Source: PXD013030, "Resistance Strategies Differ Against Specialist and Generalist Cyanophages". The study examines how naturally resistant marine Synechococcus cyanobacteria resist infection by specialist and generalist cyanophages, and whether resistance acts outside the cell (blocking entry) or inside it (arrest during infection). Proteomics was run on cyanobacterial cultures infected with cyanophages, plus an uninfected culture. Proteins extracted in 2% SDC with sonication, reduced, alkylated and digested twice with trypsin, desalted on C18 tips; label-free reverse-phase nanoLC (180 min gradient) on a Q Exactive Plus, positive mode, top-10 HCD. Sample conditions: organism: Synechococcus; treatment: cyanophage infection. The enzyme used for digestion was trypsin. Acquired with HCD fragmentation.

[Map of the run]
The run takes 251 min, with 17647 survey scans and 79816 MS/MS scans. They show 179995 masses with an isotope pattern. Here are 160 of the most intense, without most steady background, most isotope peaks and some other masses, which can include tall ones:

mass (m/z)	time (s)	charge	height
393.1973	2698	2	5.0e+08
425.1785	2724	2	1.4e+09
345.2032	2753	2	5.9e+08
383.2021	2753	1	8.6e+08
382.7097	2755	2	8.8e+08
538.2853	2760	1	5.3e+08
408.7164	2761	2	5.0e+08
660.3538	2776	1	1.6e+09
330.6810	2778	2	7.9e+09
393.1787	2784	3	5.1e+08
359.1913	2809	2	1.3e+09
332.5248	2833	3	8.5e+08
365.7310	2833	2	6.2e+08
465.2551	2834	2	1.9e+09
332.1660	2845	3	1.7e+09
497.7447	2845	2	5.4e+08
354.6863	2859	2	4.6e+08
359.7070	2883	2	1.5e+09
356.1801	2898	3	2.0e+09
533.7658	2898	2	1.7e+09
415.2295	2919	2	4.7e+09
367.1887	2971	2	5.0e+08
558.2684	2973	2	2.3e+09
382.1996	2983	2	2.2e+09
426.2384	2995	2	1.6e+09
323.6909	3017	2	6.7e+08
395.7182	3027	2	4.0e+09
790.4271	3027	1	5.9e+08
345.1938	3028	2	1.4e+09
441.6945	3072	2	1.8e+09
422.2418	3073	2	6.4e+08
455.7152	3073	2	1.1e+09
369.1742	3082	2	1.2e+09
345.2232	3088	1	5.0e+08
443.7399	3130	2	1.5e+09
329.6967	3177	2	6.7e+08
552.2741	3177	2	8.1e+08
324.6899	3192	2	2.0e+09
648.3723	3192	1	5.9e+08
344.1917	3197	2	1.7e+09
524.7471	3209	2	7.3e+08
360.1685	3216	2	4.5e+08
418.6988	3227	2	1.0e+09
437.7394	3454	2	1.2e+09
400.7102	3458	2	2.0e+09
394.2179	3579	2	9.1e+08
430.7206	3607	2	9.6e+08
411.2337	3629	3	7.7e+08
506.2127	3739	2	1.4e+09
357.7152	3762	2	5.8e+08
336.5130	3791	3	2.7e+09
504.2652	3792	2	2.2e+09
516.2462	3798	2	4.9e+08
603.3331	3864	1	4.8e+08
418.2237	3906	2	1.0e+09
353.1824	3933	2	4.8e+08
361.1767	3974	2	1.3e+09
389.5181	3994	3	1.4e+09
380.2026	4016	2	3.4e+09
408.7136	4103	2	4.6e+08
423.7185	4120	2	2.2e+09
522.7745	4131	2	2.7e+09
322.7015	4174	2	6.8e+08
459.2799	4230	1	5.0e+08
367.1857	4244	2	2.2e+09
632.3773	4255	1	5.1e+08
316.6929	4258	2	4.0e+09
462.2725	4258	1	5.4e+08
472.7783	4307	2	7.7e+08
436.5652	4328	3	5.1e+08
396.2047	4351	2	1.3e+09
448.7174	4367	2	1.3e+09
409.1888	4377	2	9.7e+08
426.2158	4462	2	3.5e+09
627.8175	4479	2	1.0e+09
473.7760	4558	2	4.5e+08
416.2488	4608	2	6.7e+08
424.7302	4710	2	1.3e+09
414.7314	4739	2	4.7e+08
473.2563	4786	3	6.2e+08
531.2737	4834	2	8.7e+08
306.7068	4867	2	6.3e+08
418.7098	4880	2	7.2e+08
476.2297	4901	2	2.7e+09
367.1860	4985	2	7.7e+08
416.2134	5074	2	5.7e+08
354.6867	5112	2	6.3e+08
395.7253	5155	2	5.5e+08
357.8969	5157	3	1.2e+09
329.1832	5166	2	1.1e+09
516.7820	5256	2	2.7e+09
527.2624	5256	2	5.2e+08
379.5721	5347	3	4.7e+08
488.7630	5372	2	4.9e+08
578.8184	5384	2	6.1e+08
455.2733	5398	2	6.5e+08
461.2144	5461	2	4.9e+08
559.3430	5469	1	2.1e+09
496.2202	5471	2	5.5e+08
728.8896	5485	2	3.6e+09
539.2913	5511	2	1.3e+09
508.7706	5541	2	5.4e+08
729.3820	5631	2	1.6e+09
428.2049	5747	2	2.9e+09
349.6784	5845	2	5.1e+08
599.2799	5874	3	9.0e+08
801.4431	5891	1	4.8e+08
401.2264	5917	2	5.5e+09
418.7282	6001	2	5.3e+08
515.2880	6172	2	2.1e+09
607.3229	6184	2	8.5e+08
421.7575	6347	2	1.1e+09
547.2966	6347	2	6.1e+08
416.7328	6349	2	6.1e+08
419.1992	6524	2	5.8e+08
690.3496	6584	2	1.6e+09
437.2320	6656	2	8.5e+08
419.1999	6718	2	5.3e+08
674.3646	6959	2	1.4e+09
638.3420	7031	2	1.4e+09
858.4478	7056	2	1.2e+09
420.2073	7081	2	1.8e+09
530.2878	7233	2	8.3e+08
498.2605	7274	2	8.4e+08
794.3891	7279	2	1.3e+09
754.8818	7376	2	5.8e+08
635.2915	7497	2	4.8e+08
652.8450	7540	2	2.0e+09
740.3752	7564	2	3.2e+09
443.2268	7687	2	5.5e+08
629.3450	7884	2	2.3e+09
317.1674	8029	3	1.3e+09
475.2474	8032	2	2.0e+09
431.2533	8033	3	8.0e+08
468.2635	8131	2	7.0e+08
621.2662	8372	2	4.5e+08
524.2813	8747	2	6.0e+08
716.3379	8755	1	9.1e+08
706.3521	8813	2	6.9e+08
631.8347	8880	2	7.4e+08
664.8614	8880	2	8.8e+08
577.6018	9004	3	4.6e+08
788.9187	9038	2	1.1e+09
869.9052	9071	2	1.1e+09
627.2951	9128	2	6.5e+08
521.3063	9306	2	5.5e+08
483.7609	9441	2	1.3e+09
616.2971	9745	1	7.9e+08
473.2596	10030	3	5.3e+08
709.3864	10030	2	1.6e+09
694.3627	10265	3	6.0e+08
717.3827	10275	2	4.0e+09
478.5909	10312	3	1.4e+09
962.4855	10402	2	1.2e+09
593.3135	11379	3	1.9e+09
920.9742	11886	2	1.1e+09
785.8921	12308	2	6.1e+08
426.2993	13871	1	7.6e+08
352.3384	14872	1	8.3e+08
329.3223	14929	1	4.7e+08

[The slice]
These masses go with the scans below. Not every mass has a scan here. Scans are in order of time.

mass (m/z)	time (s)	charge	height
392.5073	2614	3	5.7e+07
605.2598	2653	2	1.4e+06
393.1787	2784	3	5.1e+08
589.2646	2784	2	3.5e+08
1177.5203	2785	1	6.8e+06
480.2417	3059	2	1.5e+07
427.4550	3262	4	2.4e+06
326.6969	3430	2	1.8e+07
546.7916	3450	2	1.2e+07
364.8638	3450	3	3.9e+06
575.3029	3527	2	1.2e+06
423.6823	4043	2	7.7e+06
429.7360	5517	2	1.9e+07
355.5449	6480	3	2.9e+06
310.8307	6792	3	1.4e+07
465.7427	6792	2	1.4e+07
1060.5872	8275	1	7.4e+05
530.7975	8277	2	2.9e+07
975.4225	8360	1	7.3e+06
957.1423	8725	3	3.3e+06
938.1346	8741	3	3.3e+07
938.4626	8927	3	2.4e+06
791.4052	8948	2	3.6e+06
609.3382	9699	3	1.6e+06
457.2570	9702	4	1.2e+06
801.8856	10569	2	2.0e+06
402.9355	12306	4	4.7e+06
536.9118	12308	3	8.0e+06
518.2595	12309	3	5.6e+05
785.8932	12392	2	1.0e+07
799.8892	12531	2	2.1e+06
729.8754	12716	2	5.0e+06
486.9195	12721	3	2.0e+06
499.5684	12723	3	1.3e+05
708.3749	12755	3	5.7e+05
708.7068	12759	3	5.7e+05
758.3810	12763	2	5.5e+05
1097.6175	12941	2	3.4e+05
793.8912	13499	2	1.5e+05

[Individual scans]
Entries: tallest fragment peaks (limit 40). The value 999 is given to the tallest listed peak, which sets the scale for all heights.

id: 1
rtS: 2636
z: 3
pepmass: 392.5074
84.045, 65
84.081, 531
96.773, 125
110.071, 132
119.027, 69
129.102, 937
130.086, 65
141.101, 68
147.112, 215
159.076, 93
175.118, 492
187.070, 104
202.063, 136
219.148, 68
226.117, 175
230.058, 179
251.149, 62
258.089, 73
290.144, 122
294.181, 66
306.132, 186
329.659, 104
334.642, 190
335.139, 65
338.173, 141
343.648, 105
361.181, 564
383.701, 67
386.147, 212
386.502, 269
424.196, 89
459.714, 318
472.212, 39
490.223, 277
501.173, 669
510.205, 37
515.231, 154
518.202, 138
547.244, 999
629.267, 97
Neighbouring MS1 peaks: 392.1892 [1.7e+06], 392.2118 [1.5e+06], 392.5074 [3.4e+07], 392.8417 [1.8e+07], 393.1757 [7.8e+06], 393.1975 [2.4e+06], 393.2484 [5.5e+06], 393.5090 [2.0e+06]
Interpretation: no peptide assigned

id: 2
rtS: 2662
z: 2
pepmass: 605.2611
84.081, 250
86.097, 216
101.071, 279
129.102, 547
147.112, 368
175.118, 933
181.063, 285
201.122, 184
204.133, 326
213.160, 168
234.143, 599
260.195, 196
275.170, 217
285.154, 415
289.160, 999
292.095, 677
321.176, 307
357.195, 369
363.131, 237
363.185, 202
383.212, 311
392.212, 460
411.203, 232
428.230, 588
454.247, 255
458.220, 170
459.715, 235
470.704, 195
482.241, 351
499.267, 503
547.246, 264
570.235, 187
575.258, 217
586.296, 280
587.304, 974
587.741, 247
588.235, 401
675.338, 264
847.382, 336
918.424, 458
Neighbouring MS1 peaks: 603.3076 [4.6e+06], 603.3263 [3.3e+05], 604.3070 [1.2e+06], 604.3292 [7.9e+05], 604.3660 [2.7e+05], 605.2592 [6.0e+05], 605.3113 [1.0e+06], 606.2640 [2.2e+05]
Interpretation: M[Dioxidation]QAGDKGEADR (probable, 90%)
Ion assignments: 84.08: K-17 immonium, 101.07: Q immonium, 175.12: y1, 292.10: b2, 363.13: b3, 459.72: y9^2, 547.25: y5, 675.34: y6, 847.38: y8, 918.42: y9

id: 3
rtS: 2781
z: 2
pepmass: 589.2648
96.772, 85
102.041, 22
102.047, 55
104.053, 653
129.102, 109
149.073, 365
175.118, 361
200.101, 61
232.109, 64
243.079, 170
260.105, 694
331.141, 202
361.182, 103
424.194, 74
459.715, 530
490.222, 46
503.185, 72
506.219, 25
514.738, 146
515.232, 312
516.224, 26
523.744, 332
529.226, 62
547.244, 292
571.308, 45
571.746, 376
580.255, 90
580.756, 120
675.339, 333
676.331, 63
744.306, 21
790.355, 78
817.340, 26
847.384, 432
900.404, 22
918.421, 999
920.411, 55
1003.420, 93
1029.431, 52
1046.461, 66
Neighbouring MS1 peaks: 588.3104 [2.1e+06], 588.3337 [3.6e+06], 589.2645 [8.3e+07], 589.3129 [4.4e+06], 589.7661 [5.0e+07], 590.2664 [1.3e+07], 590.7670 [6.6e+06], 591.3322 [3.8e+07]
Compared with scan 2, this peptide measures about 31.99 Da lighter. Shared peaks include that scan's y1, y5, y6, y8, y9 and y9^2. Shifted by that mass: scan 2's b2 to 260.11, b3 to 331.14.
Interpretation: MQAGDKGEADR (confident, 99%)
Ion assignments: 104.05: M immonium, 175.12: y1, 200.10: int QA, 232.11: a2, 243.08: b2-17, 260.11: b2, 331.14: b3, 361.18: y3, 424.19: y8^2, 459.72: y9^2, 490.22: y4, 503.19: b5, 514.74: y10-18^2, 515.23: y10-17^2, 523.74: y10^2, 529.23: y5-18, 547.24: y5, 580.26: precursor-18^2, 580.76: precursor-17^2, 675.34: y6, 790.36: y7, 817.34: b8, 847.38: y8, 900.40: y9-18, 918.42: y9, 1003.42: b10

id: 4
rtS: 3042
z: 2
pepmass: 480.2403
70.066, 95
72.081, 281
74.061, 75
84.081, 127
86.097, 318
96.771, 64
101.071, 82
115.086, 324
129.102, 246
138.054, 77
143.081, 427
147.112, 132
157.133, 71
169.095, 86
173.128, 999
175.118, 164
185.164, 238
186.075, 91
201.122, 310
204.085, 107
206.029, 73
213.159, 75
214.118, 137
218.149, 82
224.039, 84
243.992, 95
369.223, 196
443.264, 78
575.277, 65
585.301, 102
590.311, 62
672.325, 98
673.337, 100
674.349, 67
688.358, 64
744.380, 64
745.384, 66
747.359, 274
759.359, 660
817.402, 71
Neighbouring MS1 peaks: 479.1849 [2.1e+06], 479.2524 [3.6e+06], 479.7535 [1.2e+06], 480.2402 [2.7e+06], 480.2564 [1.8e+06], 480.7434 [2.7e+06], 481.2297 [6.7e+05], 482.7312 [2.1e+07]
Interpretation: TVSSSEPPR (confident, 99%)
Ion assignments: 70.07: P immonium, 72.08: V immonium, 74.06: a1, 173.13: a2, 175.12: y1, 201.12: b2, 369.22: y3, 585.30: y5, 672.33: y6, 759.36: y7

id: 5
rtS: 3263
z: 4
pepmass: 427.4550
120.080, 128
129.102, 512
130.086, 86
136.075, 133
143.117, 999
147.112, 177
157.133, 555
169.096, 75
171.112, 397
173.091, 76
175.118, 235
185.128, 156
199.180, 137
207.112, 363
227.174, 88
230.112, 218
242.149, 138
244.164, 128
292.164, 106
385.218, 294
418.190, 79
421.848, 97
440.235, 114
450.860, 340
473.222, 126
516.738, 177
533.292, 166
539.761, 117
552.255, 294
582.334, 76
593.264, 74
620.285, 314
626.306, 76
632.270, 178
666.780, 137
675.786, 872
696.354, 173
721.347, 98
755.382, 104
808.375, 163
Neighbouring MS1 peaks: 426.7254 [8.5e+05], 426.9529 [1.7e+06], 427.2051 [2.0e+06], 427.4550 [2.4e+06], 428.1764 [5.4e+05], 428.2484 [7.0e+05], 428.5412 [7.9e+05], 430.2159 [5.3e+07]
Interpretation: GLAISC[Carbamidomethyl]ASHSGSHGHAR selected as M+2 (confident, 99%)
Ion assignments: 143.12: a2, 157.13: int LA-28, 171.11: b2, 175.12: y1, 185.13: int LA, 242.15: b3, 421.85: y12^3, 440.24: y4, 450.86: y13^3, 473.22: y9^2, 516.74: y10^2, 552.26: y11^2, 632.27: y12^2, 666.78: y13-18^2, 675.79: y13^2, 721.35: y7, 808.38: y8

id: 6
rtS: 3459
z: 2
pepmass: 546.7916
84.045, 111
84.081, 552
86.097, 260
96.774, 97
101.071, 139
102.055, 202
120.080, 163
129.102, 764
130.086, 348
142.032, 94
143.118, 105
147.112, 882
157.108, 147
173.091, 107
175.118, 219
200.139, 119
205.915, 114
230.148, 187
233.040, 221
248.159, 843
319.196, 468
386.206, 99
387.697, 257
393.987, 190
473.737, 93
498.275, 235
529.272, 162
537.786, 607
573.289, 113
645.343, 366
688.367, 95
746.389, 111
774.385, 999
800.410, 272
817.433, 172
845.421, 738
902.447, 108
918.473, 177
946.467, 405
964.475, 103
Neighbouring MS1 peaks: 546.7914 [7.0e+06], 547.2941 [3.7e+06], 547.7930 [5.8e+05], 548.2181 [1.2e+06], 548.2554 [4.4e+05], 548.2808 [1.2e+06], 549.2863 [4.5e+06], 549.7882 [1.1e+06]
Interpretation: RQAAAFEATK (confident, 99%)
Ion assignments: 84.05: E-18 immonium, 84.08: K-17 immonium, 101.07: Q immonium, 102.06: E immonium, 120.08: F immonium, 129.10: y1-18, 130.09: y1-17, 147.11: y1, 173.09: int AT, 230.15: y2-18, 248.16: y2, 319.20: y3, 387.70: b7^2, 473.74: b9^2, 498.28: b5, 537.79: precursor-18^2, 645.34: b6, 746.39: a7, 774.39: b7, 845.42: b8, 918.47: a9, 946.47: b9

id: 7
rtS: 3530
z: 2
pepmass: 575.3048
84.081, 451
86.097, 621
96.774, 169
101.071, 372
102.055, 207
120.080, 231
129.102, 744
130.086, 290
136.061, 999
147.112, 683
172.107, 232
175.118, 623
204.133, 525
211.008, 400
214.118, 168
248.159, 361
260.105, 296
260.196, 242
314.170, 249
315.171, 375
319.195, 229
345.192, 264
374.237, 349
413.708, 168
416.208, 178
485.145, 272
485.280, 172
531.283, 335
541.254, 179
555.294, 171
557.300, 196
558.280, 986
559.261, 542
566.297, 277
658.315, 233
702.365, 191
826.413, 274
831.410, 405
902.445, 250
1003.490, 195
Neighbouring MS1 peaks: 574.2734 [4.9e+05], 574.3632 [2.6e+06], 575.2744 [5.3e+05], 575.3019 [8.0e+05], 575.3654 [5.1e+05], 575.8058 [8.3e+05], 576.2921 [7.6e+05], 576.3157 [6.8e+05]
Interpretation: [Carbamidomethyl]-RQAAAFEATK (unlikely, 35%)
Ion assignments: 84.08: K-17 immonium, 101.07: Q immonium, 102.06: E immonium, 120.08: F immonium, 129.10: y1-18, 130.09: y1-17, 147.11: y1, 214.12: int AAA, 248.16: y2, 319.20: y3, 416.21: b7^2, 555.29: b5, 566.30: precursor-18^2, 702.37: b6, 831.41: b7, 902.45: b8, 1003.49: b9

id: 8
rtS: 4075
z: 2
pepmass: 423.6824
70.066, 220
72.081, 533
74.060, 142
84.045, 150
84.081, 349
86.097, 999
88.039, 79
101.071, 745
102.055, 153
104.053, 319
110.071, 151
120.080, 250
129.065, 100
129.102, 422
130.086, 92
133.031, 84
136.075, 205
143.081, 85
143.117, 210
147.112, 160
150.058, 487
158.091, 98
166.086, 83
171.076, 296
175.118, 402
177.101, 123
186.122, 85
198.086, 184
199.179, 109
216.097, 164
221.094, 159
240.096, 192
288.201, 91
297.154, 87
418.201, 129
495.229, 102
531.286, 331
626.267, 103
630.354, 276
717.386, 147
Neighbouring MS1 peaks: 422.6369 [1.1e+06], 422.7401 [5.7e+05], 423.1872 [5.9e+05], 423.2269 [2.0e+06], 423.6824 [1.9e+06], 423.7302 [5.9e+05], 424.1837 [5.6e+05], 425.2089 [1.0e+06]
Interpretation: HQAGTMAM (possible, 50%)
Ion assignments: 74.06: T immonium, 84.05: Q-17 immonium, 101.07: Q immonium, 104.05: M immonium, 110.07: H immonium, 150.06: y1, 221.09: y2, 495.23: b5, 626.27: b6

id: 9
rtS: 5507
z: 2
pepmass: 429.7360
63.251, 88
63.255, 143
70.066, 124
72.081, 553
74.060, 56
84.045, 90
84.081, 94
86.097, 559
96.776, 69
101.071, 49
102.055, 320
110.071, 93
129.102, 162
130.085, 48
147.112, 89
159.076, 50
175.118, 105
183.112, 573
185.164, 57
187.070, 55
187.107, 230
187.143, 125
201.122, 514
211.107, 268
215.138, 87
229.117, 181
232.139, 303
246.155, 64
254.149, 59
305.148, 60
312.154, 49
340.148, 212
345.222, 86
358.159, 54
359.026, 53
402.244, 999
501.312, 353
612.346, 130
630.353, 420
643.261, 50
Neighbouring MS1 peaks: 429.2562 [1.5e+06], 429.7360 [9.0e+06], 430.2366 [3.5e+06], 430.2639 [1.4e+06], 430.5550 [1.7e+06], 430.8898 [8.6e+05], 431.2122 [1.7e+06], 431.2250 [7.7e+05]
Interpretation: EVEVGLGR (confident, 99%)
Ion assignments: 72.08: V immonium, 84.05: E-18 immonium, 86.10: L/I immonium, 102.06: a1, 175.12: y1, 201.12: a2, 211.11: b2-18, 229.12: b2, 232.14: y2, 340.15: b3-18, 345.22: y3, 358.16: b3, 402.24: y4, 501.31: y5, 612.35: y6-18, 630.35: y6

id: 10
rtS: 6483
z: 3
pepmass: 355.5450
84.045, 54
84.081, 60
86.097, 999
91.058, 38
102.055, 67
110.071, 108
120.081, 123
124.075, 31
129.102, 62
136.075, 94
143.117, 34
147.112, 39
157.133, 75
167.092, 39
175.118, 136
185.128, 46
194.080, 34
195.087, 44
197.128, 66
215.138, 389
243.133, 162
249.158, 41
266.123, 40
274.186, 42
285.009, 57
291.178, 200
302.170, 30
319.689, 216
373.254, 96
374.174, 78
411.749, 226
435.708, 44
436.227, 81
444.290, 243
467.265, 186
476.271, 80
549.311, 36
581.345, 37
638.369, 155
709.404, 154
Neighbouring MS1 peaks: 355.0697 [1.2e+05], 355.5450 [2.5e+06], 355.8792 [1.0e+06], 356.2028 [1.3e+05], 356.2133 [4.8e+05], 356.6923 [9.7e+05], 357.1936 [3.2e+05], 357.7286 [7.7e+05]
Interpretation: LELAGHAVVR (confident, 99%)
Ion assignments: 84.05: E-18 immonium, 86.10: L/I immonium, 102.06: E immonium, 110.07: H immonium, 157.13: int LA-28, 167.09: int GH-28, 175.12: y1, 185.13: int LA, 195.09: int GH, 215.14: a2, 243.13: b2, 266.12: int AGH, 274.19: y2, 291.18: y5^2, 319.69: y6^2, 373.25: y3, 411.75: y8^2, 444.29: y4, 467.27: y9-18^2, 476.27: y9^2, 581.35: y5, 638.37: y6, 709.40: y7

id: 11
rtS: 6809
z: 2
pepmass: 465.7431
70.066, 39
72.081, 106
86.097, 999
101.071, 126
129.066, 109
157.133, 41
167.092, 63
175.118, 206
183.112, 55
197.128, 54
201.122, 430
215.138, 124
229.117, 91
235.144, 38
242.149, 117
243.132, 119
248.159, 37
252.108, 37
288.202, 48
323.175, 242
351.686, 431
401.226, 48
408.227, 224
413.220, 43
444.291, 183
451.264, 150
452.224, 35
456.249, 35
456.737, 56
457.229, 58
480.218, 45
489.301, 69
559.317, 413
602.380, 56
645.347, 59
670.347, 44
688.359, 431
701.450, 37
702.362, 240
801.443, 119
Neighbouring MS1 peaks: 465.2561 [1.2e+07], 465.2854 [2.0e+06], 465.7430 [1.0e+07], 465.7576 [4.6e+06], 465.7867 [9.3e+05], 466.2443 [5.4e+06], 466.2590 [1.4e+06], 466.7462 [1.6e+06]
Interpretation: DLGH[Carbamidomethyl]YLR (probable, 90%)
Ion assignments: 86.10: L/I immonium, 175.12: y1, 201.12: a2, 229.12: b2, 252.11: int GH[Carbamidomethyl], 288.20: y2, 323.18: y4^2, 351.69: y5^2, 408.23: y6^2, 451.26: y3, 452.22: a4, 456.74: precursor-18^2, 457.23: precursor-17^2, 480.22: b4, 645.35: y4, 702.36: y5

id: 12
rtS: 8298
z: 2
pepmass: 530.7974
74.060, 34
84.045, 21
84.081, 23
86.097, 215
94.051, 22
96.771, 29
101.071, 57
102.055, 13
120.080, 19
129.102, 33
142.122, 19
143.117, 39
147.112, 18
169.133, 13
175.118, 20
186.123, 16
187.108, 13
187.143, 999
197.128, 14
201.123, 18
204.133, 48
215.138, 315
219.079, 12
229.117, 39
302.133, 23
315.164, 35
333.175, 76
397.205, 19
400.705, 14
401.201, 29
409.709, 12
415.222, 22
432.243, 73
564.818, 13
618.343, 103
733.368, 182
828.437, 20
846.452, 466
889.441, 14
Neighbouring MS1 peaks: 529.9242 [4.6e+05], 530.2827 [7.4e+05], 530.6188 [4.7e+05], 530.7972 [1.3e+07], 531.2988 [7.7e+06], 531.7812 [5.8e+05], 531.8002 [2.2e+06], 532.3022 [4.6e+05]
Interpretation: TIIDSVVEGK (confident, 99%)
Ion assignments: 74.06: a1, 84.05: E-18 immonium, 84.08: K-17 immonium, 86.10: L/I immonium, 102.06: E immonium, 129.10: y1-18, 147.11: y1, 186.12: y2-18, 187.11: y2-17, 187.14: a2, 197.13: b2-18, 201.12: int ID-28, 204.13: y2, 215.14: b2, 229.12: int ID, 302.13: int DSV, 315.16: y3-18, 333.18: y3, 401.20: int DSVV, 432.24: y4, 618.34: y6, 733.37: y7, 828.44: y8-18, 846.45: y8

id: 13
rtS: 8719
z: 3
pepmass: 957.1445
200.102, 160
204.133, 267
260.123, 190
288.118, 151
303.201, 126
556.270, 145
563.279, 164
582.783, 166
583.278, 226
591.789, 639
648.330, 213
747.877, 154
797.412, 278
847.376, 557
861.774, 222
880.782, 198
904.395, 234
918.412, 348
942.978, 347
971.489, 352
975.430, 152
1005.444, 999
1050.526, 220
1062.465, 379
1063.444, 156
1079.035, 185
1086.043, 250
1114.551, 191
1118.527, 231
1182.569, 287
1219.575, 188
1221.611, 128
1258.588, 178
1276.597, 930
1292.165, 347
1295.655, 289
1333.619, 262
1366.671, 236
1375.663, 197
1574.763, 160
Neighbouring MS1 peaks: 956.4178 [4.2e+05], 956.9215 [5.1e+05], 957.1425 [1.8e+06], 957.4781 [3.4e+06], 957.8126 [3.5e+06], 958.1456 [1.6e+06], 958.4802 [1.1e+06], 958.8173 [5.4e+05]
Interpretation: EQAK[Carbamidomethyl]PIADSNAIAQVGTISAGNDEEVGK (unlikely, 20%); or E[Carbamidomethyl]QAKPIADSNAIAQVGTISAGNDEEVGK (unlikely, 5%)
Ion assignments (top candidate): 200.10: int QA, 204.13: y2, 303.20: y3, 556.27: b10^2, 582.78: b11-18^2, 583.28: b11-17^2, 591.79: b11^2, 648.33: b12^2, 747.88: b14^2, 797.41: b15^2, 847.38: y8, 918.41: y9, 1005.44: y10, 1118.53: y11, 1182.57: b11, 1219.58: y12, 1258.59: y13-18, 1276.60: y13, 1295.66: b12, 1375.66: y14, 1574.76: y16

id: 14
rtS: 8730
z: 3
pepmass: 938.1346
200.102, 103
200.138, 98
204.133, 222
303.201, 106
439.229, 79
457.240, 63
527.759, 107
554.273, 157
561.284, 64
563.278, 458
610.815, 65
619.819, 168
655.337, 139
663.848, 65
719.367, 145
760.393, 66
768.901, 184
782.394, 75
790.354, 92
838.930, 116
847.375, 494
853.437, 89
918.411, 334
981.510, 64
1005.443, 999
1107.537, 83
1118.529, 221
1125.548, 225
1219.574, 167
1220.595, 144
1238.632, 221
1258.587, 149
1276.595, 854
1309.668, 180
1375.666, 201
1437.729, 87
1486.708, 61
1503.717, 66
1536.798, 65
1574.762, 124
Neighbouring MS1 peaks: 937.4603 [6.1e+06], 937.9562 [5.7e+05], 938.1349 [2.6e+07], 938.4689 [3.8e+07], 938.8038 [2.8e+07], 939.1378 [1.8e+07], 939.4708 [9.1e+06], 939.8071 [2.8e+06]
Interpretation: EQAKPIADSNAIAQVGTISAGNDEEVGK (confident, 99%)
Ion assignments: 200.10: int QA, 200.14: int AK, 204.13: y2, 303.20: y3, 439.23: b4-18, 457.24: b4, 527.76: b10^2, 554.27: b11-18^2, 561.28: y5, 563.28: b11^2, 610.82: b12-18^2, 619.82: b12^2, 655.34: b13^2, 719.37: b14^2, 760.39: b15-17^2, 768.90: b15^2, 790.35: y7, 838.93: b17-18^2, 847.38: y8, 853.44: b8, 918.41: y9, 1005.44: y10, 1107.54: b11-18, 1118.53: y11, 1125.55: b11, 1219.57: y12, 1238.63: b12, 1258.59: y13-18, 1276.60: y13, 1309.67: b13, 1375.67: y14, 1437.73: b14, 1486.71: y15-17, 1503.72: y15, 1536.80: b15, 1574.76: y16

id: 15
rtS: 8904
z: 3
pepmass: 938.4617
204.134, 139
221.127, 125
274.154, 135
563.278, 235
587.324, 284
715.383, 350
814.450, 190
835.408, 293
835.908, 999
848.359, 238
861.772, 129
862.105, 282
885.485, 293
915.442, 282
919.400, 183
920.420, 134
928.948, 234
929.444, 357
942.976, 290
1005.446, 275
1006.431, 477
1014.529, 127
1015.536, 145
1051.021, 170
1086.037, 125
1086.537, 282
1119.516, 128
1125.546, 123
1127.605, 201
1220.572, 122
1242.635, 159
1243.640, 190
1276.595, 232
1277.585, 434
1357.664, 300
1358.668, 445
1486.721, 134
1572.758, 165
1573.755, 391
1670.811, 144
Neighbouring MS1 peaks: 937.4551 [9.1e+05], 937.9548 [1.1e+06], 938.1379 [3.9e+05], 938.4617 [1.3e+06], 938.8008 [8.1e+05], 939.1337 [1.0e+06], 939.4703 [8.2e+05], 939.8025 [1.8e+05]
Compared with scan 14, the neutral mass is about 0.98 Da heavier. The peaks in common include that scan's b11, b11^2 and y2. Shifted by that mass: that scan's y8 to 848.36, y9 to 919.40, y10 to 1006.43, y11 to 1119.52, y12 to 1220.57.
Interpretation: EQAKPIADSNAIAQVGTISAGN[Deamidated]DEEVGK (likely, 80%)
Ion assignments: 204.13: y2, 563.28: b11^2, 835.91: y17-18^2, 848.36: y8, 919.40: y9, 928.95: y19-17^2, 929.44: y19-17^2 13C, 1006.43: y10, 1119.52: y11, 1125.55: b11, 1220.57: y12, 1277.59: y13, 1670.81: y17-18

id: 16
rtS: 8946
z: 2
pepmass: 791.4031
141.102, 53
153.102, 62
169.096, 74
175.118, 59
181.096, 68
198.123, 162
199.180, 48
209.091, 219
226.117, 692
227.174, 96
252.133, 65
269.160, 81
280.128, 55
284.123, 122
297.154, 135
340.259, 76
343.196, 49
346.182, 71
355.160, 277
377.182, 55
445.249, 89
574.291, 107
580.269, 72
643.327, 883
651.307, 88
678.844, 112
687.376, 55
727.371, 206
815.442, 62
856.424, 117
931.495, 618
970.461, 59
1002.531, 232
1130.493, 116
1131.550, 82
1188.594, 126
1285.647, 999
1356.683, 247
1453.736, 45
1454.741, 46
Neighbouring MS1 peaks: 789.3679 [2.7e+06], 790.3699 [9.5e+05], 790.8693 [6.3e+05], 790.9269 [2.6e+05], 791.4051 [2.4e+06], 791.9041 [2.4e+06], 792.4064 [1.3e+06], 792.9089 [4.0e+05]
Interpretation: [Carbamidomethyl]-APAPGEAPFIEVGNR (likely, 70%)
Ion assignments: 141.10: int PA-28, 169.10: int PA, 175.12: y1, 198.12: a2, 226.12: b2, 269.16: a3, 284.12: int PGE, 297.15: b3, 346.18: y3, 355.16: int APGE, 445.25: y4, 574.29: y5, 580.27: b6, 643.33: y12^2, 651.31: b7, 678.84: y13^2, 687.38: y6, 727.37: y14^2, 931.50: y8, 1002.53: y9, 1188.59: y11, 1285.65: y12, 1356.68: y13, 1453.74: y14, 1454.74: y14 13C

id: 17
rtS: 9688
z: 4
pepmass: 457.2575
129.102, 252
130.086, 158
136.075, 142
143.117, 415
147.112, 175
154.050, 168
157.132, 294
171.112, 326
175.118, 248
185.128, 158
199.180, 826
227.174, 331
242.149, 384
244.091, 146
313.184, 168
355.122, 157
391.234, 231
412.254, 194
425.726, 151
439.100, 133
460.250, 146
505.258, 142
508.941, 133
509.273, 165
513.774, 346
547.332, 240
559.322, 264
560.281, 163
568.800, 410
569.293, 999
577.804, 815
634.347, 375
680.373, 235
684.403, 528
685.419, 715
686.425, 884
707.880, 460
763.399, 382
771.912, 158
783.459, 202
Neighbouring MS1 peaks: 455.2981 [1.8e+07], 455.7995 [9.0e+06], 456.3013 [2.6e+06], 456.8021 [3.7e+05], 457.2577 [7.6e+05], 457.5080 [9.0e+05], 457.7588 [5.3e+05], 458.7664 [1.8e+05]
Interpretation: VALQFLQDQVHRPFK (confident, 99%)
Ion assignments: 129.10: y1-18, 130.09: y1-17, 143.12: a2, 147.11: y1, 157.13: int AL-28, 171.11: b2, 185.13: int AL, 242.15: int LQ, 244.09: int QD, 313.18: int ALQ, 391.23: y3, 412.25: b4, 460.25: int ALQF, 505.26: y8-17^2, 513.77: y8^2, 547.33: y4, 559.32: b5, 568.80: y9-18^2, 569.29: y9-17^2, 577.80: y9^2, 634.35: y10^2, 707.88: y11^2, 763.40: y12-17^2, 771.91: y12^2, 783.46: y6

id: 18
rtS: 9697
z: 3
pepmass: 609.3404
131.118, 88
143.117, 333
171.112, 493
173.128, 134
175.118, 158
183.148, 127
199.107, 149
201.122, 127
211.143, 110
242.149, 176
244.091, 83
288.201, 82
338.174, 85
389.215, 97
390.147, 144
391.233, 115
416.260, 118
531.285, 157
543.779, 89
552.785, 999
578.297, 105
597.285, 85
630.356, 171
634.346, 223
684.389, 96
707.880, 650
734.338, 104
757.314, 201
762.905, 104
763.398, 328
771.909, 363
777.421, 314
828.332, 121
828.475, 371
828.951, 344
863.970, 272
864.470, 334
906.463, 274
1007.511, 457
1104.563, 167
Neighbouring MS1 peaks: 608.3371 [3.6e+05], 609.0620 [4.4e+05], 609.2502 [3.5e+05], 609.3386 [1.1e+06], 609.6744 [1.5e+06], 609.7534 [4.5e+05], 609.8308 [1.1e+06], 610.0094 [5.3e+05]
Same neutral mass as scan 17, in a different charge state and at about the same time. The peaks in common include that scan's b2, y3, y10^2, y11^2 and y12^2.
Interpretation: VALQFLQDQVHRPFK (confident, 99%)
Ion assignments: 143.12: a2, 171.11: b2, 389.22: int LQF, 391.23: y3, 634.35: y10^2, 684.39: y5, 707.88: y11^2, 762.91: y12-18^2, 763.40: y12-17^2, 771.91: y12^2, 863.97: y14^2, 864.47: y14^2 13C

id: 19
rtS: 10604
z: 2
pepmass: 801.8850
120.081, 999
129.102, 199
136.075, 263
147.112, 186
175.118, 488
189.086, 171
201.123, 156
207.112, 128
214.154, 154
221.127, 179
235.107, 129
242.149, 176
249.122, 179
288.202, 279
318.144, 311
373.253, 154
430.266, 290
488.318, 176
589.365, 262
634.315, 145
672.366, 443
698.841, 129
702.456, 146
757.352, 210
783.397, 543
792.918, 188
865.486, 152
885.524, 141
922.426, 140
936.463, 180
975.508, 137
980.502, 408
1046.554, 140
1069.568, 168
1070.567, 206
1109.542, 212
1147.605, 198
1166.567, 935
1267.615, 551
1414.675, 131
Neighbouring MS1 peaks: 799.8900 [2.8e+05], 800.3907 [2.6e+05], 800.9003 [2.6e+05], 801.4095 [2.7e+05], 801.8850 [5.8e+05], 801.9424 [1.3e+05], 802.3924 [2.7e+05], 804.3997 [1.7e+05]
Interpretation: TSFTGEDM[Dioxidation]LTTVLR (probable, 90%)
Ion assignments: 120.08: F immonium, 175.12: y1, 189.09: b2, 201.12: int TV, 207.11: int SF-28, 221.13: int FT-28, 235.11: int SF, 249.12: int FT, 288.20: y2, 318.14: b3-18, 488.32: y4, 589.37: y5, 634.32: y11^2, 698.84: y12-18^2, 980.50: y8, 1109.54: y9, 1166.57: y10, 1267.62: y11, 1414.68: y12

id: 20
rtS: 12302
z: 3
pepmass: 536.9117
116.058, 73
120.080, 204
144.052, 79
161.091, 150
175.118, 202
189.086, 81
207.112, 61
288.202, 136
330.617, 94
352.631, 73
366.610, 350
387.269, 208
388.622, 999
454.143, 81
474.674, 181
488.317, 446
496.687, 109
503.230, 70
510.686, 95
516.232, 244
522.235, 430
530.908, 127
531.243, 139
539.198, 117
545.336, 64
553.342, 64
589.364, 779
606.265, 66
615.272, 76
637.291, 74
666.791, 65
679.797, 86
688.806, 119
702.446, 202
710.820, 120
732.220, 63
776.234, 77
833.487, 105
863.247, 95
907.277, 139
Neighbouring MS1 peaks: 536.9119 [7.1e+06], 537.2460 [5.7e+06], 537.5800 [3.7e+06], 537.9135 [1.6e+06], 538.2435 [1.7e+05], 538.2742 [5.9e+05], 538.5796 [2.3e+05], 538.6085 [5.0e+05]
Relative to scan 19, the neutral mass is about 5.96 Da heavier. Recurring here: that scan's b2, y1, y2, y4 and y5. Moved by the same mass, divided by the ion's charge: scan 19's y11^2 to 637.29.
Interpretation: TSFTGEDMLTTVLR and a calcium ion in place of two protons (+37.947 Da), position not fixed by the fragments (probable, 90%)
Ion assignments: 120.08: F immonium, 161.09: a2, 175.12: y1, 189.09: b2, 288.20: y2, 387.27: y3, 488.32: y4, 503.23: y13^3, 530.91: precursor-18^3, 531.24: precursor-18^3 13C, 589.36: y5, 637.29: y11^2, 702.45: y6, 710.82: y12^2, 776.23: b7, 833.49: y7, 907.28: b8

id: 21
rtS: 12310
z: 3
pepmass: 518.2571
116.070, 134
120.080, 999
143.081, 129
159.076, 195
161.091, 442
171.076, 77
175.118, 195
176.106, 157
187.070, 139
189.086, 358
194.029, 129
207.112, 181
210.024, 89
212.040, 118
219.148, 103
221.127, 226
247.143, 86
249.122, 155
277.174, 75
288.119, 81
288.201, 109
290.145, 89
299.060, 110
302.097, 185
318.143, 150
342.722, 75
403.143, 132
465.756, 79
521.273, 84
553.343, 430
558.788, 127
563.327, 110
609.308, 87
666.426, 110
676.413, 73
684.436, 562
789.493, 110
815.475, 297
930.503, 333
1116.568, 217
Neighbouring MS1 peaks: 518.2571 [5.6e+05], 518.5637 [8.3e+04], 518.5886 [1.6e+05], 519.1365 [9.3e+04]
Interpretation: TSFTGEDMLT[Dehydrated]TVLR (possible, 45%); or TSFTGEDMLTT[Dehydrated]VLR (possible, 45%)
Ion assignments (top candidate): 120.08: F immonium, 159.08: int TG, 161.09: a2, 171.08: b2-18, 175.12: y1, 187.07: int GE, 189.09: b2, 221.13: int FT-28, 249.12: int FT, 277.17: y5-18^2, 288.12: int TGE, 288.20: y2, 302.10: int GED, 318.14: b3-18, 342.72: y6^2, 403.14: int TGED, 465.76: y8^2, 521.27: y9-18^2, 553.34: y5-18, 558.79: y10^2, 609.31: y11^2, 666.43: y6-18, 684.44: y6, 815.48: y7, 930.50: y8, 1116.57: y10

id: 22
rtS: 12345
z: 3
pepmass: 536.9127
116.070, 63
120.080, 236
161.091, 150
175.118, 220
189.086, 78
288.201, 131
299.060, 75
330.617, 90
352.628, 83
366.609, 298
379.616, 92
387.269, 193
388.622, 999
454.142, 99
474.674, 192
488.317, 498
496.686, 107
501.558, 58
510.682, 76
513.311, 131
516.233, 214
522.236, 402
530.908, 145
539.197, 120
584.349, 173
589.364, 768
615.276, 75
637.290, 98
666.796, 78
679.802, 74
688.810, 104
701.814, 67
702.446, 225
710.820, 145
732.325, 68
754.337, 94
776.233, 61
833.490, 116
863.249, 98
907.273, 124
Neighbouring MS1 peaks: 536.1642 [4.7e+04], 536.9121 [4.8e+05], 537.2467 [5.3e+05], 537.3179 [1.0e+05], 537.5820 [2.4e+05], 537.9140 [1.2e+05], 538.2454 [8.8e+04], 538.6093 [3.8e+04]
The same precursor as scan 20. A modification may sit on another residue here, which would move the fragments between the two sites. Recurring here: that scan's y2, y3, y4, y5, y6, y7, y11^2 and y12^2.
Interpretation: TSFTGEDMLTTVLR with a calcium ion in place of two protons (+37.947 Da) (unlocalised) (probable, 90%)
Ion assignments: 120.08: F immonium, 161.09: a2, 175.12: y1, 189.09: b2, 288.20: y2, 387.27: y3, 488.32: y4, 530.91: precursor-18^3, 589.36: y5, 637.29: y11^2, 701.81: y12-18^2, 702.45: y6, 710.82: y12^2, 754.34: y13^2, 776.23: b7, 833.49: y7, 907.27: b8

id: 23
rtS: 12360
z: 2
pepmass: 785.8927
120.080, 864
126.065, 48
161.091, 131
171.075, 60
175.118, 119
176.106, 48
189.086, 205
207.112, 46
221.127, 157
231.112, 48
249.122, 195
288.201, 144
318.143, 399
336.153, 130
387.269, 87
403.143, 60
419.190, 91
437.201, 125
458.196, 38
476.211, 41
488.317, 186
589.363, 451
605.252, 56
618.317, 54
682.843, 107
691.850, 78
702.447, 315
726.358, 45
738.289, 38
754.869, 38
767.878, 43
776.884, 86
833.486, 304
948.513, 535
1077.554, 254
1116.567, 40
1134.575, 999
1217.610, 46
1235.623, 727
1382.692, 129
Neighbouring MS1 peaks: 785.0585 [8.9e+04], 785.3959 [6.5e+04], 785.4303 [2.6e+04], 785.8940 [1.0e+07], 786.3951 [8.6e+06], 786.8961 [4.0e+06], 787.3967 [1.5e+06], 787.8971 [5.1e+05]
Relative to scan 19, the neutral mass is about 31.98 Da lighter. Recurring here: that scan's b2, y1, y2, y4 and y5. Shifted by that mass, divided by the ion's charge: scan 19's y8 to 948.51, y9 to 1077.55, y10 to 1134.58, y11 to 1235.62, y11^2 to 618.32.
Interpretation: TSFTGEDMLTTVLR (confident, 99%)
Ion assignments: 120.08: F immonium, 161.09: a2, 171.08: b2-18, 175.12: y1, 189.09: b2, 221.13: int FT-28, 231.11: int FT-18, 249.12: int FT, 288.20: y2, 318.14: b3-18, 336.15: b3, 387.27: y3, 403.14: int TGED, 419.19: b4-18, 437.20: b4, 476.21: b5-18, 488.32: y4, 589.36: y5, 605.25: b6-18, 618.32: y11^2, 682.84: y12-18^2, 691.85: y12^2, 702.45: y6, 726.36: y13-18^2, 738.29: b7, 776.88: precursor-18^2, 833.49: y7, 948.51: y8, 1077.55: y9, 1116.57: y10-18, 1134.58: y10, 1217.61: y11-18, 1235.62: y11, 1382.69: y12

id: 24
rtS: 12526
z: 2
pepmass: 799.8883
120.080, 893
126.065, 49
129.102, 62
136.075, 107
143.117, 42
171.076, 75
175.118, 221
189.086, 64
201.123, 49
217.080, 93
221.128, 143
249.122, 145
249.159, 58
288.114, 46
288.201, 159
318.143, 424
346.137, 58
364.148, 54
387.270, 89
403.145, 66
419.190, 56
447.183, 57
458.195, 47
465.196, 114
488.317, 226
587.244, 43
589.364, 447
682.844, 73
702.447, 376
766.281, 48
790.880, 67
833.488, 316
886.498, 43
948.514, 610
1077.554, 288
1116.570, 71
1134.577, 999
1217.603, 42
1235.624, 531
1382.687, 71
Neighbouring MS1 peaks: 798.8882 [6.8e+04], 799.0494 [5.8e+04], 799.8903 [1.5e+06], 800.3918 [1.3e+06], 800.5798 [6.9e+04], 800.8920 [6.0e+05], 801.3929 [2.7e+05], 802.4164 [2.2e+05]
Interpretation: TS[Formyl]FTGEDMLTTVLR (possible, 45%); or [Formyl]-TSFTGEDMLTTVLR (unlikely, 25%); or T[Formyl]SFTGEDMLTTVLR (unlikely, 20%)
Ion assignments (top candidate): 120.08: F immonium, 175.12: y1, 189.09: a2, 201.12: int TV, 217.08: b2, 221.13: int FT-28, 249.12: int FT, 288.20: y2, 346.14: b3-18, 364.15: b3, 387.27: y3, 403.15: int TGED, 447.18: b4-18, 465.20: b4, 488.32: y4, 589.36: y5, 682.84: y12-18^2, 702.45: y6, 766.28: b7, 790.88: precursor-18^2, 833.49: y7, 948.51: y8, 1077.55: y9, 1116.57: y10-18, 1134.58: y10, 1217.60: y11-18, 1235.62: y11, 1382.69: y12

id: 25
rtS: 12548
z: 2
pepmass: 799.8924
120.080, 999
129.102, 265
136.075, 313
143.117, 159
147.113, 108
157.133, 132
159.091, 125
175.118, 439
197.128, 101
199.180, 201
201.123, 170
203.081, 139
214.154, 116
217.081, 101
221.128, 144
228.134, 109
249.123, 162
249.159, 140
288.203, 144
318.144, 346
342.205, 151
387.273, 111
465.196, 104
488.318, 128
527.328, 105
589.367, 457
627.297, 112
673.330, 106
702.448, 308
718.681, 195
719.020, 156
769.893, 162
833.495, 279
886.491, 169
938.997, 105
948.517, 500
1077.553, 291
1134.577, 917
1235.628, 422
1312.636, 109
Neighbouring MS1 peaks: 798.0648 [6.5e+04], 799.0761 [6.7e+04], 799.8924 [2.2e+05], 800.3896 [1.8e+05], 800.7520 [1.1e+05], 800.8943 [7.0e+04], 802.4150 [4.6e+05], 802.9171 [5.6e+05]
Interpretation: TS[Formyl]FTGEDMLTTVLR (possible, 40%); or [Formyl]-TSFTGEDMLTTVLR (unlikely, 35%); or T[Formyl]SFTGEDMLTTVLR (unlikely, 15%)
Ion assignments (top candidate): 120.08: F immonium, 175.12: y1, 201.12: int TV, 217.08: b2, 221.13: int FT-28, 249.12: int FT, 288.20: y2, 387.27: y3, 465.20: b4, 488.32: y4, 589.37: y5, 702.45: y6, 833.50: y7, 948.52: y8, 1077.55: y9, 1134.58: y10, 1235.63: y11

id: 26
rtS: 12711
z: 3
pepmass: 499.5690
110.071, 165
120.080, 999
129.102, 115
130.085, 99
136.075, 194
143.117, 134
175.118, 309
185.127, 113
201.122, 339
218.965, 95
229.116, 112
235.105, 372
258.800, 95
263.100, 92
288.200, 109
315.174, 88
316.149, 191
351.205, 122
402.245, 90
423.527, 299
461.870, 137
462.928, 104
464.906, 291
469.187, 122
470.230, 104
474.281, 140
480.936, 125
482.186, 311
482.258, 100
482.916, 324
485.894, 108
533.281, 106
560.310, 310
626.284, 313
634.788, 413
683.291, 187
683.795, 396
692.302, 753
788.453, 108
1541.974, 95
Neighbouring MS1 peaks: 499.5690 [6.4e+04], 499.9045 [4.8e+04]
Interpretation: IDAEELLDSAINR with a calcium ion in place of two protons (+37.947 Da); the site is not settled (probable, 90%)
Ion assignments: 175.12: y1, 201.12: a2, 229.12: b2, 402.25: y3, 423.53: y11^3, 461.87: y12^3, 470.23: y8^2, 560.31: y5, 634.79: y11^2, 683.29: y12-18^2, 683.80: y12-17^2, 692.30: y12^2

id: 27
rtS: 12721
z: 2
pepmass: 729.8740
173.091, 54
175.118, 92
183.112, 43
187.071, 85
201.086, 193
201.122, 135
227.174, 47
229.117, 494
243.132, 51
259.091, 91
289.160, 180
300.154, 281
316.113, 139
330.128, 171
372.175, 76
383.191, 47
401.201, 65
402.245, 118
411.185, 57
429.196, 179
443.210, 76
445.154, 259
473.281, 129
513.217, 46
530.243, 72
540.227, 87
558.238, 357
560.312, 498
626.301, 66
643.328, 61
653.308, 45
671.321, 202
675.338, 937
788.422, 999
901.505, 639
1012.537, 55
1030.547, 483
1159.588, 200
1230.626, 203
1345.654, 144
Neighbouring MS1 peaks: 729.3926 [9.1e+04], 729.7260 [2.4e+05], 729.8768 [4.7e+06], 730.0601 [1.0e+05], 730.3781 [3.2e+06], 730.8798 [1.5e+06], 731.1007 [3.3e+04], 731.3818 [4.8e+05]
Compared with scan 26, the neutral mass is about 37.95 Da lighter. Recurring here: that scan's b2, y1, y3 and y5.
Interpretation: IDAEELLDSAINR (confident, 99%)
Ion assignments: 173.09: int AE-28, 175.12: y1, 187.07: int DA, 201.09: int AE, 201.12: a2, 227.17: int LL, 229.12: b2, 243.13: int EL, 259.09: int EE, 289.16: y2, 300.15: b3, 316.11: int DAE, 330.13: int AEE, 372.18: int EEL, 401.20: a4, 402.25: y3, 411.19: b4-18, 429.20: b4, 443.21: int AEEL, 445.15: int DAEE, 473.28: y4, 530.24: a5, 540.23: b5-18, 558.24: b5, 560.31: y5, 643.33: a6, 653.31: b6-18, 671.32: b6, 675.34: y6, 788.42: y7, 901.51: y8, 1012.54: y9-18, 1030.55: y9, 1159.59: y10, 1230.63: y11, 1345.65: y12

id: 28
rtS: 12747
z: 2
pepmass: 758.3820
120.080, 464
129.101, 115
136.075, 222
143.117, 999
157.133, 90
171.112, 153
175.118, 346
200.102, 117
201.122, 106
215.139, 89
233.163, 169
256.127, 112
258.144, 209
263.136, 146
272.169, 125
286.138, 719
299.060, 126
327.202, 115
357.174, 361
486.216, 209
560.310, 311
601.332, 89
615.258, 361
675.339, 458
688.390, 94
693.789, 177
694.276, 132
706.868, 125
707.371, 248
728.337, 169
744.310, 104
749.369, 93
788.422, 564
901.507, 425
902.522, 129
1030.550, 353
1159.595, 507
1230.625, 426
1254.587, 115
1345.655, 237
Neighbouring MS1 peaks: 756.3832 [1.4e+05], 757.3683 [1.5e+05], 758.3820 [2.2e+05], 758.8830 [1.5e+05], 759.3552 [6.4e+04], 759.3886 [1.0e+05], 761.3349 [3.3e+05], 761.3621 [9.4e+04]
Relative to scan 27, this peptide measures about 57.02 Da heavier. Recurring here: scan 27's y5, y6, y7, y8, y9, y10, y11 and y12. Moved by the same mass: scan 27's b2 to 286.14, b3 to 357.17, b4 to 486.22, b5 to 615.26, b6 to 728.34.
Interpretation: [Carbamidomethyl]-IDAEELLDSAINR (probable, 90%)
Ion assignments: 143.12: a1, 171.11: b1, 175.12: y1, 258.14: a2, 286.14: b2, 357.17: b3, 486.22: b4, 560.31: y5, 615.26: b5, 675.34: y6, 728.34: b6, 749.37: precursor-18^2, 788.42: y7, 901.51: y8, 1030.55: y9, 1159.60: y10, 1230.63: y11, 1345.66: y12

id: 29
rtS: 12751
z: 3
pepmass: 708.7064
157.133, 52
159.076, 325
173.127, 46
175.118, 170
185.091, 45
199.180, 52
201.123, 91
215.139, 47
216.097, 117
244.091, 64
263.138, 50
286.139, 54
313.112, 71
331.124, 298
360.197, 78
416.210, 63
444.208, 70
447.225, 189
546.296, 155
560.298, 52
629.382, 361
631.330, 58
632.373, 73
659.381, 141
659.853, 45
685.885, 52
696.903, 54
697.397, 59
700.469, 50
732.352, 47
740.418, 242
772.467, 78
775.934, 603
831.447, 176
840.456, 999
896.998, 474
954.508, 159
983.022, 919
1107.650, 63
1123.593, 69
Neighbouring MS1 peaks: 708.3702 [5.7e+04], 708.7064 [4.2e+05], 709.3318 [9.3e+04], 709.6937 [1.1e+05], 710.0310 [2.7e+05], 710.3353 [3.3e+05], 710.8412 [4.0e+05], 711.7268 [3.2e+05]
Interpretation: SAGDIEASERPYFSLLLVR selected as M+1 (confident, 99%)
Ion assignments: 159.08: b2, 173.13: int SL-28, 175.12: y1, 201.12: int SL, 216.10: b3, 244.09: int AGD, 286.14: int GDI, 313.11: b4-18, 331.12: b4, 416.21: a5, 444.21: b5, 696.90: y11^2, 700.47: y6, 740.42: y12^2, 775.93: y13^2, 831.45: y14-18^2, 840.46: y14^2, 897.00: y15^2, 954.51: y16^2, 983.02: y17^2, 1107.65: y9

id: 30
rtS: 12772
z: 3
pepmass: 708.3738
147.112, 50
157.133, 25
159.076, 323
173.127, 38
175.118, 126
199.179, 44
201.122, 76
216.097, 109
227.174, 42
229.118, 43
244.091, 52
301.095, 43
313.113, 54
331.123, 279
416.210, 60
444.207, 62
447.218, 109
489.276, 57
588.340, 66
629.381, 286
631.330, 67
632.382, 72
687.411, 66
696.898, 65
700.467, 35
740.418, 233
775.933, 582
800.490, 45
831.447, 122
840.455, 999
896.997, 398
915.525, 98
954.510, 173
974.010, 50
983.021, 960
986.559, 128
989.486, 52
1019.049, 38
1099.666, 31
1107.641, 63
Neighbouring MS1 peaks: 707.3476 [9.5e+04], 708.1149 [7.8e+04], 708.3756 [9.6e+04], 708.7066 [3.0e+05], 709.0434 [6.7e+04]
Interpretation: SAGDIEASERPYFSLLLVR (confident, 99%)
Ion assignments: 159.08: b2, 173.13: int SL-28, 175.12: y1, 199.18: int LL-28, 201.12: int SL, 216.10: b3, 227.17: int LL, 229.12: int DI, 244.09: int AGD, 313.11: b4-18, 331.12: b4, 416.21: a5, 444.21: b5, 632.38: y10^2, 696.90: y11^2, 700.47: y6, 740.42: y12^2, 775.93: y13^2, 831.45: y14-18^2, 840.46: y14^2, 897.00: y15^2, 954.51: y16^2, 974.01: y17-18^2, 983.02: y17^2, 1107.64: y9

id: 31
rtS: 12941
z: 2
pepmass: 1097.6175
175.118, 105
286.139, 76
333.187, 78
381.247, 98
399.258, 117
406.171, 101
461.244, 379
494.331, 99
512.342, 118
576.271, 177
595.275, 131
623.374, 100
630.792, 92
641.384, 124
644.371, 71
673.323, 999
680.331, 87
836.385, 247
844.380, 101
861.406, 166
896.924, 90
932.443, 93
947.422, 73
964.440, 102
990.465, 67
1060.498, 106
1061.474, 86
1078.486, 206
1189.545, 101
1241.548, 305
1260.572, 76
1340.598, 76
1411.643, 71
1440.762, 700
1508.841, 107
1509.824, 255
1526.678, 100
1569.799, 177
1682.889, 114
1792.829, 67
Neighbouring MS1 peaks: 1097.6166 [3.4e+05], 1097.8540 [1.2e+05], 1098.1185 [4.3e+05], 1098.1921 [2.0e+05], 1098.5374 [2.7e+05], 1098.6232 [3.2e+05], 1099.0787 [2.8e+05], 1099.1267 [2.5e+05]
Interpretation: ILATLLEPDAGSVQVAGIDALK (possible, 60%)
Ion assignments: 286.14: int GID, 381.25: b4-18, 399.26: b4, 494.33: b5-18, 512.34: b5, 1440.76: y15, 1569.80: y16, 1682.89: y17

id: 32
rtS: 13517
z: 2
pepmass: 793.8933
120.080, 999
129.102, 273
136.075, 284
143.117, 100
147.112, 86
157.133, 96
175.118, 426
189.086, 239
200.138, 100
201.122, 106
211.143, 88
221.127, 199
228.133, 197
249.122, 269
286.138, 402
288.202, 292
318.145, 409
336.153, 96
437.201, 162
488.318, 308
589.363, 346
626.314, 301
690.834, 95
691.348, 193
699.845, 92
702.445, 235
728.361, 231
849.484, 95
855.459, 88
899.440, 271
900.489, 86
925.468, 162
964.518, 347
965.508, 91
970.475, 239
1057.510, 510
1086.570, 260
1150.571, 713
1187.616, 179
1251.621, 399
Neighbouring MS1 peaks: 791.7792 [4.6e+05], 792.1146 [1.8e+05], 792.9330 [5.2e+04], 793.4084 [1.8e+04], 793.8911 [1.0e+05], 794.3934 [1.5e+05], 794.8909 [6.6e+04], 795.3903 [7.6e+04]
Compared with scan 23, the neutral mass is about 16.00 Da heavier. Shared peaks include that scan's b2, b3, b4, y1, y2, y4, y5 and y6. Shifted by that mass, divided by the ion's charge: scan 23's y7 to 849.48, y8 to 964.52, y10 to 1150.57, y11 to 1251.62, y11^2 to 626.31.
Interpretation: TSFTGEDM[Oxidation]LTTVLR (confident, 99%)
Ion assignments: 120.08: F immonium, 175.12: y1, 189.09: b2, 201.12: int TV, 221.13: int FT-28, 249.12: int FT, 288.20: y2, 318.15: b3-18, 336.15: b3, 437.20: b4, 488.32: y4, 589.36: y5, 626.31: y11^2, 699.85: y12^2, 702.45: y6, 849.48: y7, 964.52: y8, 1086.57: y10-64, 1150.57: y10, 1187.62: y11-64, 1251.62: y11

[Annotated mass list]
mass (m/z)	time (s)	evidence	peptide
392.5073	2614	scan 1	unknown
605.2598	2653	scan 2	M[Dioxidation]QAGDKGEADR
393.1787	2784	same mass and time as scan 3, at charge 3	MQAGDKGEADR
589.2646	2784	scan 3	MQAGDKGEADR
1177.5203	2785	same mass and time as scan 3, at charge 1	MQAGDKGEADR
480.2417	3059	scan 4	TVSSSEPPR
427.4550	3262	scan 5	GLAISC[Carbamidomethyl]ASHSGSHGHAR selected as M+2
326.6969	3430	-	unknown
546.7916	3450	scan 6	RQAAAFEATK
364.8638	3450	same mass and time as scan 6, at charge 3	RQAAAFEATK
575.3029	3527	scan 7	[Carbamidomethyl]-RQAAAFEATK (only a guess)
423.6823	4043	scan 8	HQAGTMAM (uncertain)
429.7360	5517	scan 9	EVEVGLGR
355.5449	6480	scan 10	LELAGHAVVR
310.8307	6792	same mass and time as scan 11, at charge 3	DLGH[Carbamidomethyl]YLR
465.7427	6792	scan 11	DLGH[Carbamidomethyl]YLR
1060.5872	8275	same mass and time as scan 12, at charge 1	TIIDSVVEGK
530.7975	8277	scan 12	TIIDSVVEGK
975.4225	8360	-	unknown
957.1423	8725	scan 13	EQAK[Carbamidomethyl]PIADSNAIAQVGTISAGNDEEVGK (only a guess)
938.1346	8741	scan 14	EQAKPIADSNAIAQVGTISAGNDEEVGK
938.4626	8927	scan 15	EQAKPIADSNAIAQVGTISAGN[Deamidated]DEEVGK (uncertain)
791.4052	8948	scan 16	[Carbamidomethyl]-APAPGEAPFIEVGNR (uncertain)
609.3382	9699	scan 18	VALQFLQDQVHRPFK
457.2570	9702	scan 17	VALQFLQDQVHRPFK
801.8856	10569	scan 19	TSFTGEDM[Dioxidation]LTTVLR
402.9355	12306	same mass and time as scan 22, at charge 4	TSFTGEDMLTTVLR plus a calcium ion in place of two protons (+37.947 Da), site not determined
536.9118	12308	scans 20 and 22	TSFTGEDMLTTVLR plus a calcium ion in place of two protons (+37.947 Da), site not determined
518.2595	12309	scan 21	TSFTGEDMLT[Dehydrated]TVLR (site uncertain)
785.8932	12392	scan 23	TSFTGEDMLTTVLR
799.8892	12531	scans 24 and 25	TS[Formyl]FTGEDMLTTVLR (site uncertain)
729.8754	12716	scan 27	IDAEELLDSAINR
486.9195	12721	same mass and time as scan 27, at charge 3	IDAEELLDSAINR
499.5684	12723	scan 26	IDAEELLDSAINR with a calcium ion in place of two protons (+37.947 Da); the site is not settled
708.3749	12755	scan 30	SAGDIEASERPYFSLLLVR
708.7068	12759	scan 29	SAGDIEASERPYFSLLLVR selected as M+1
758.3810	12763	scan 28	[Carbamidomethyl]-IDAEELLDSAINR
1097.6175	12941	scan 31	ILATLLEPDAGSVQVAGIDALK (uncertain)
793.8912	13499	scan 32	TSFTGEDM[Oxidation]LTTVLR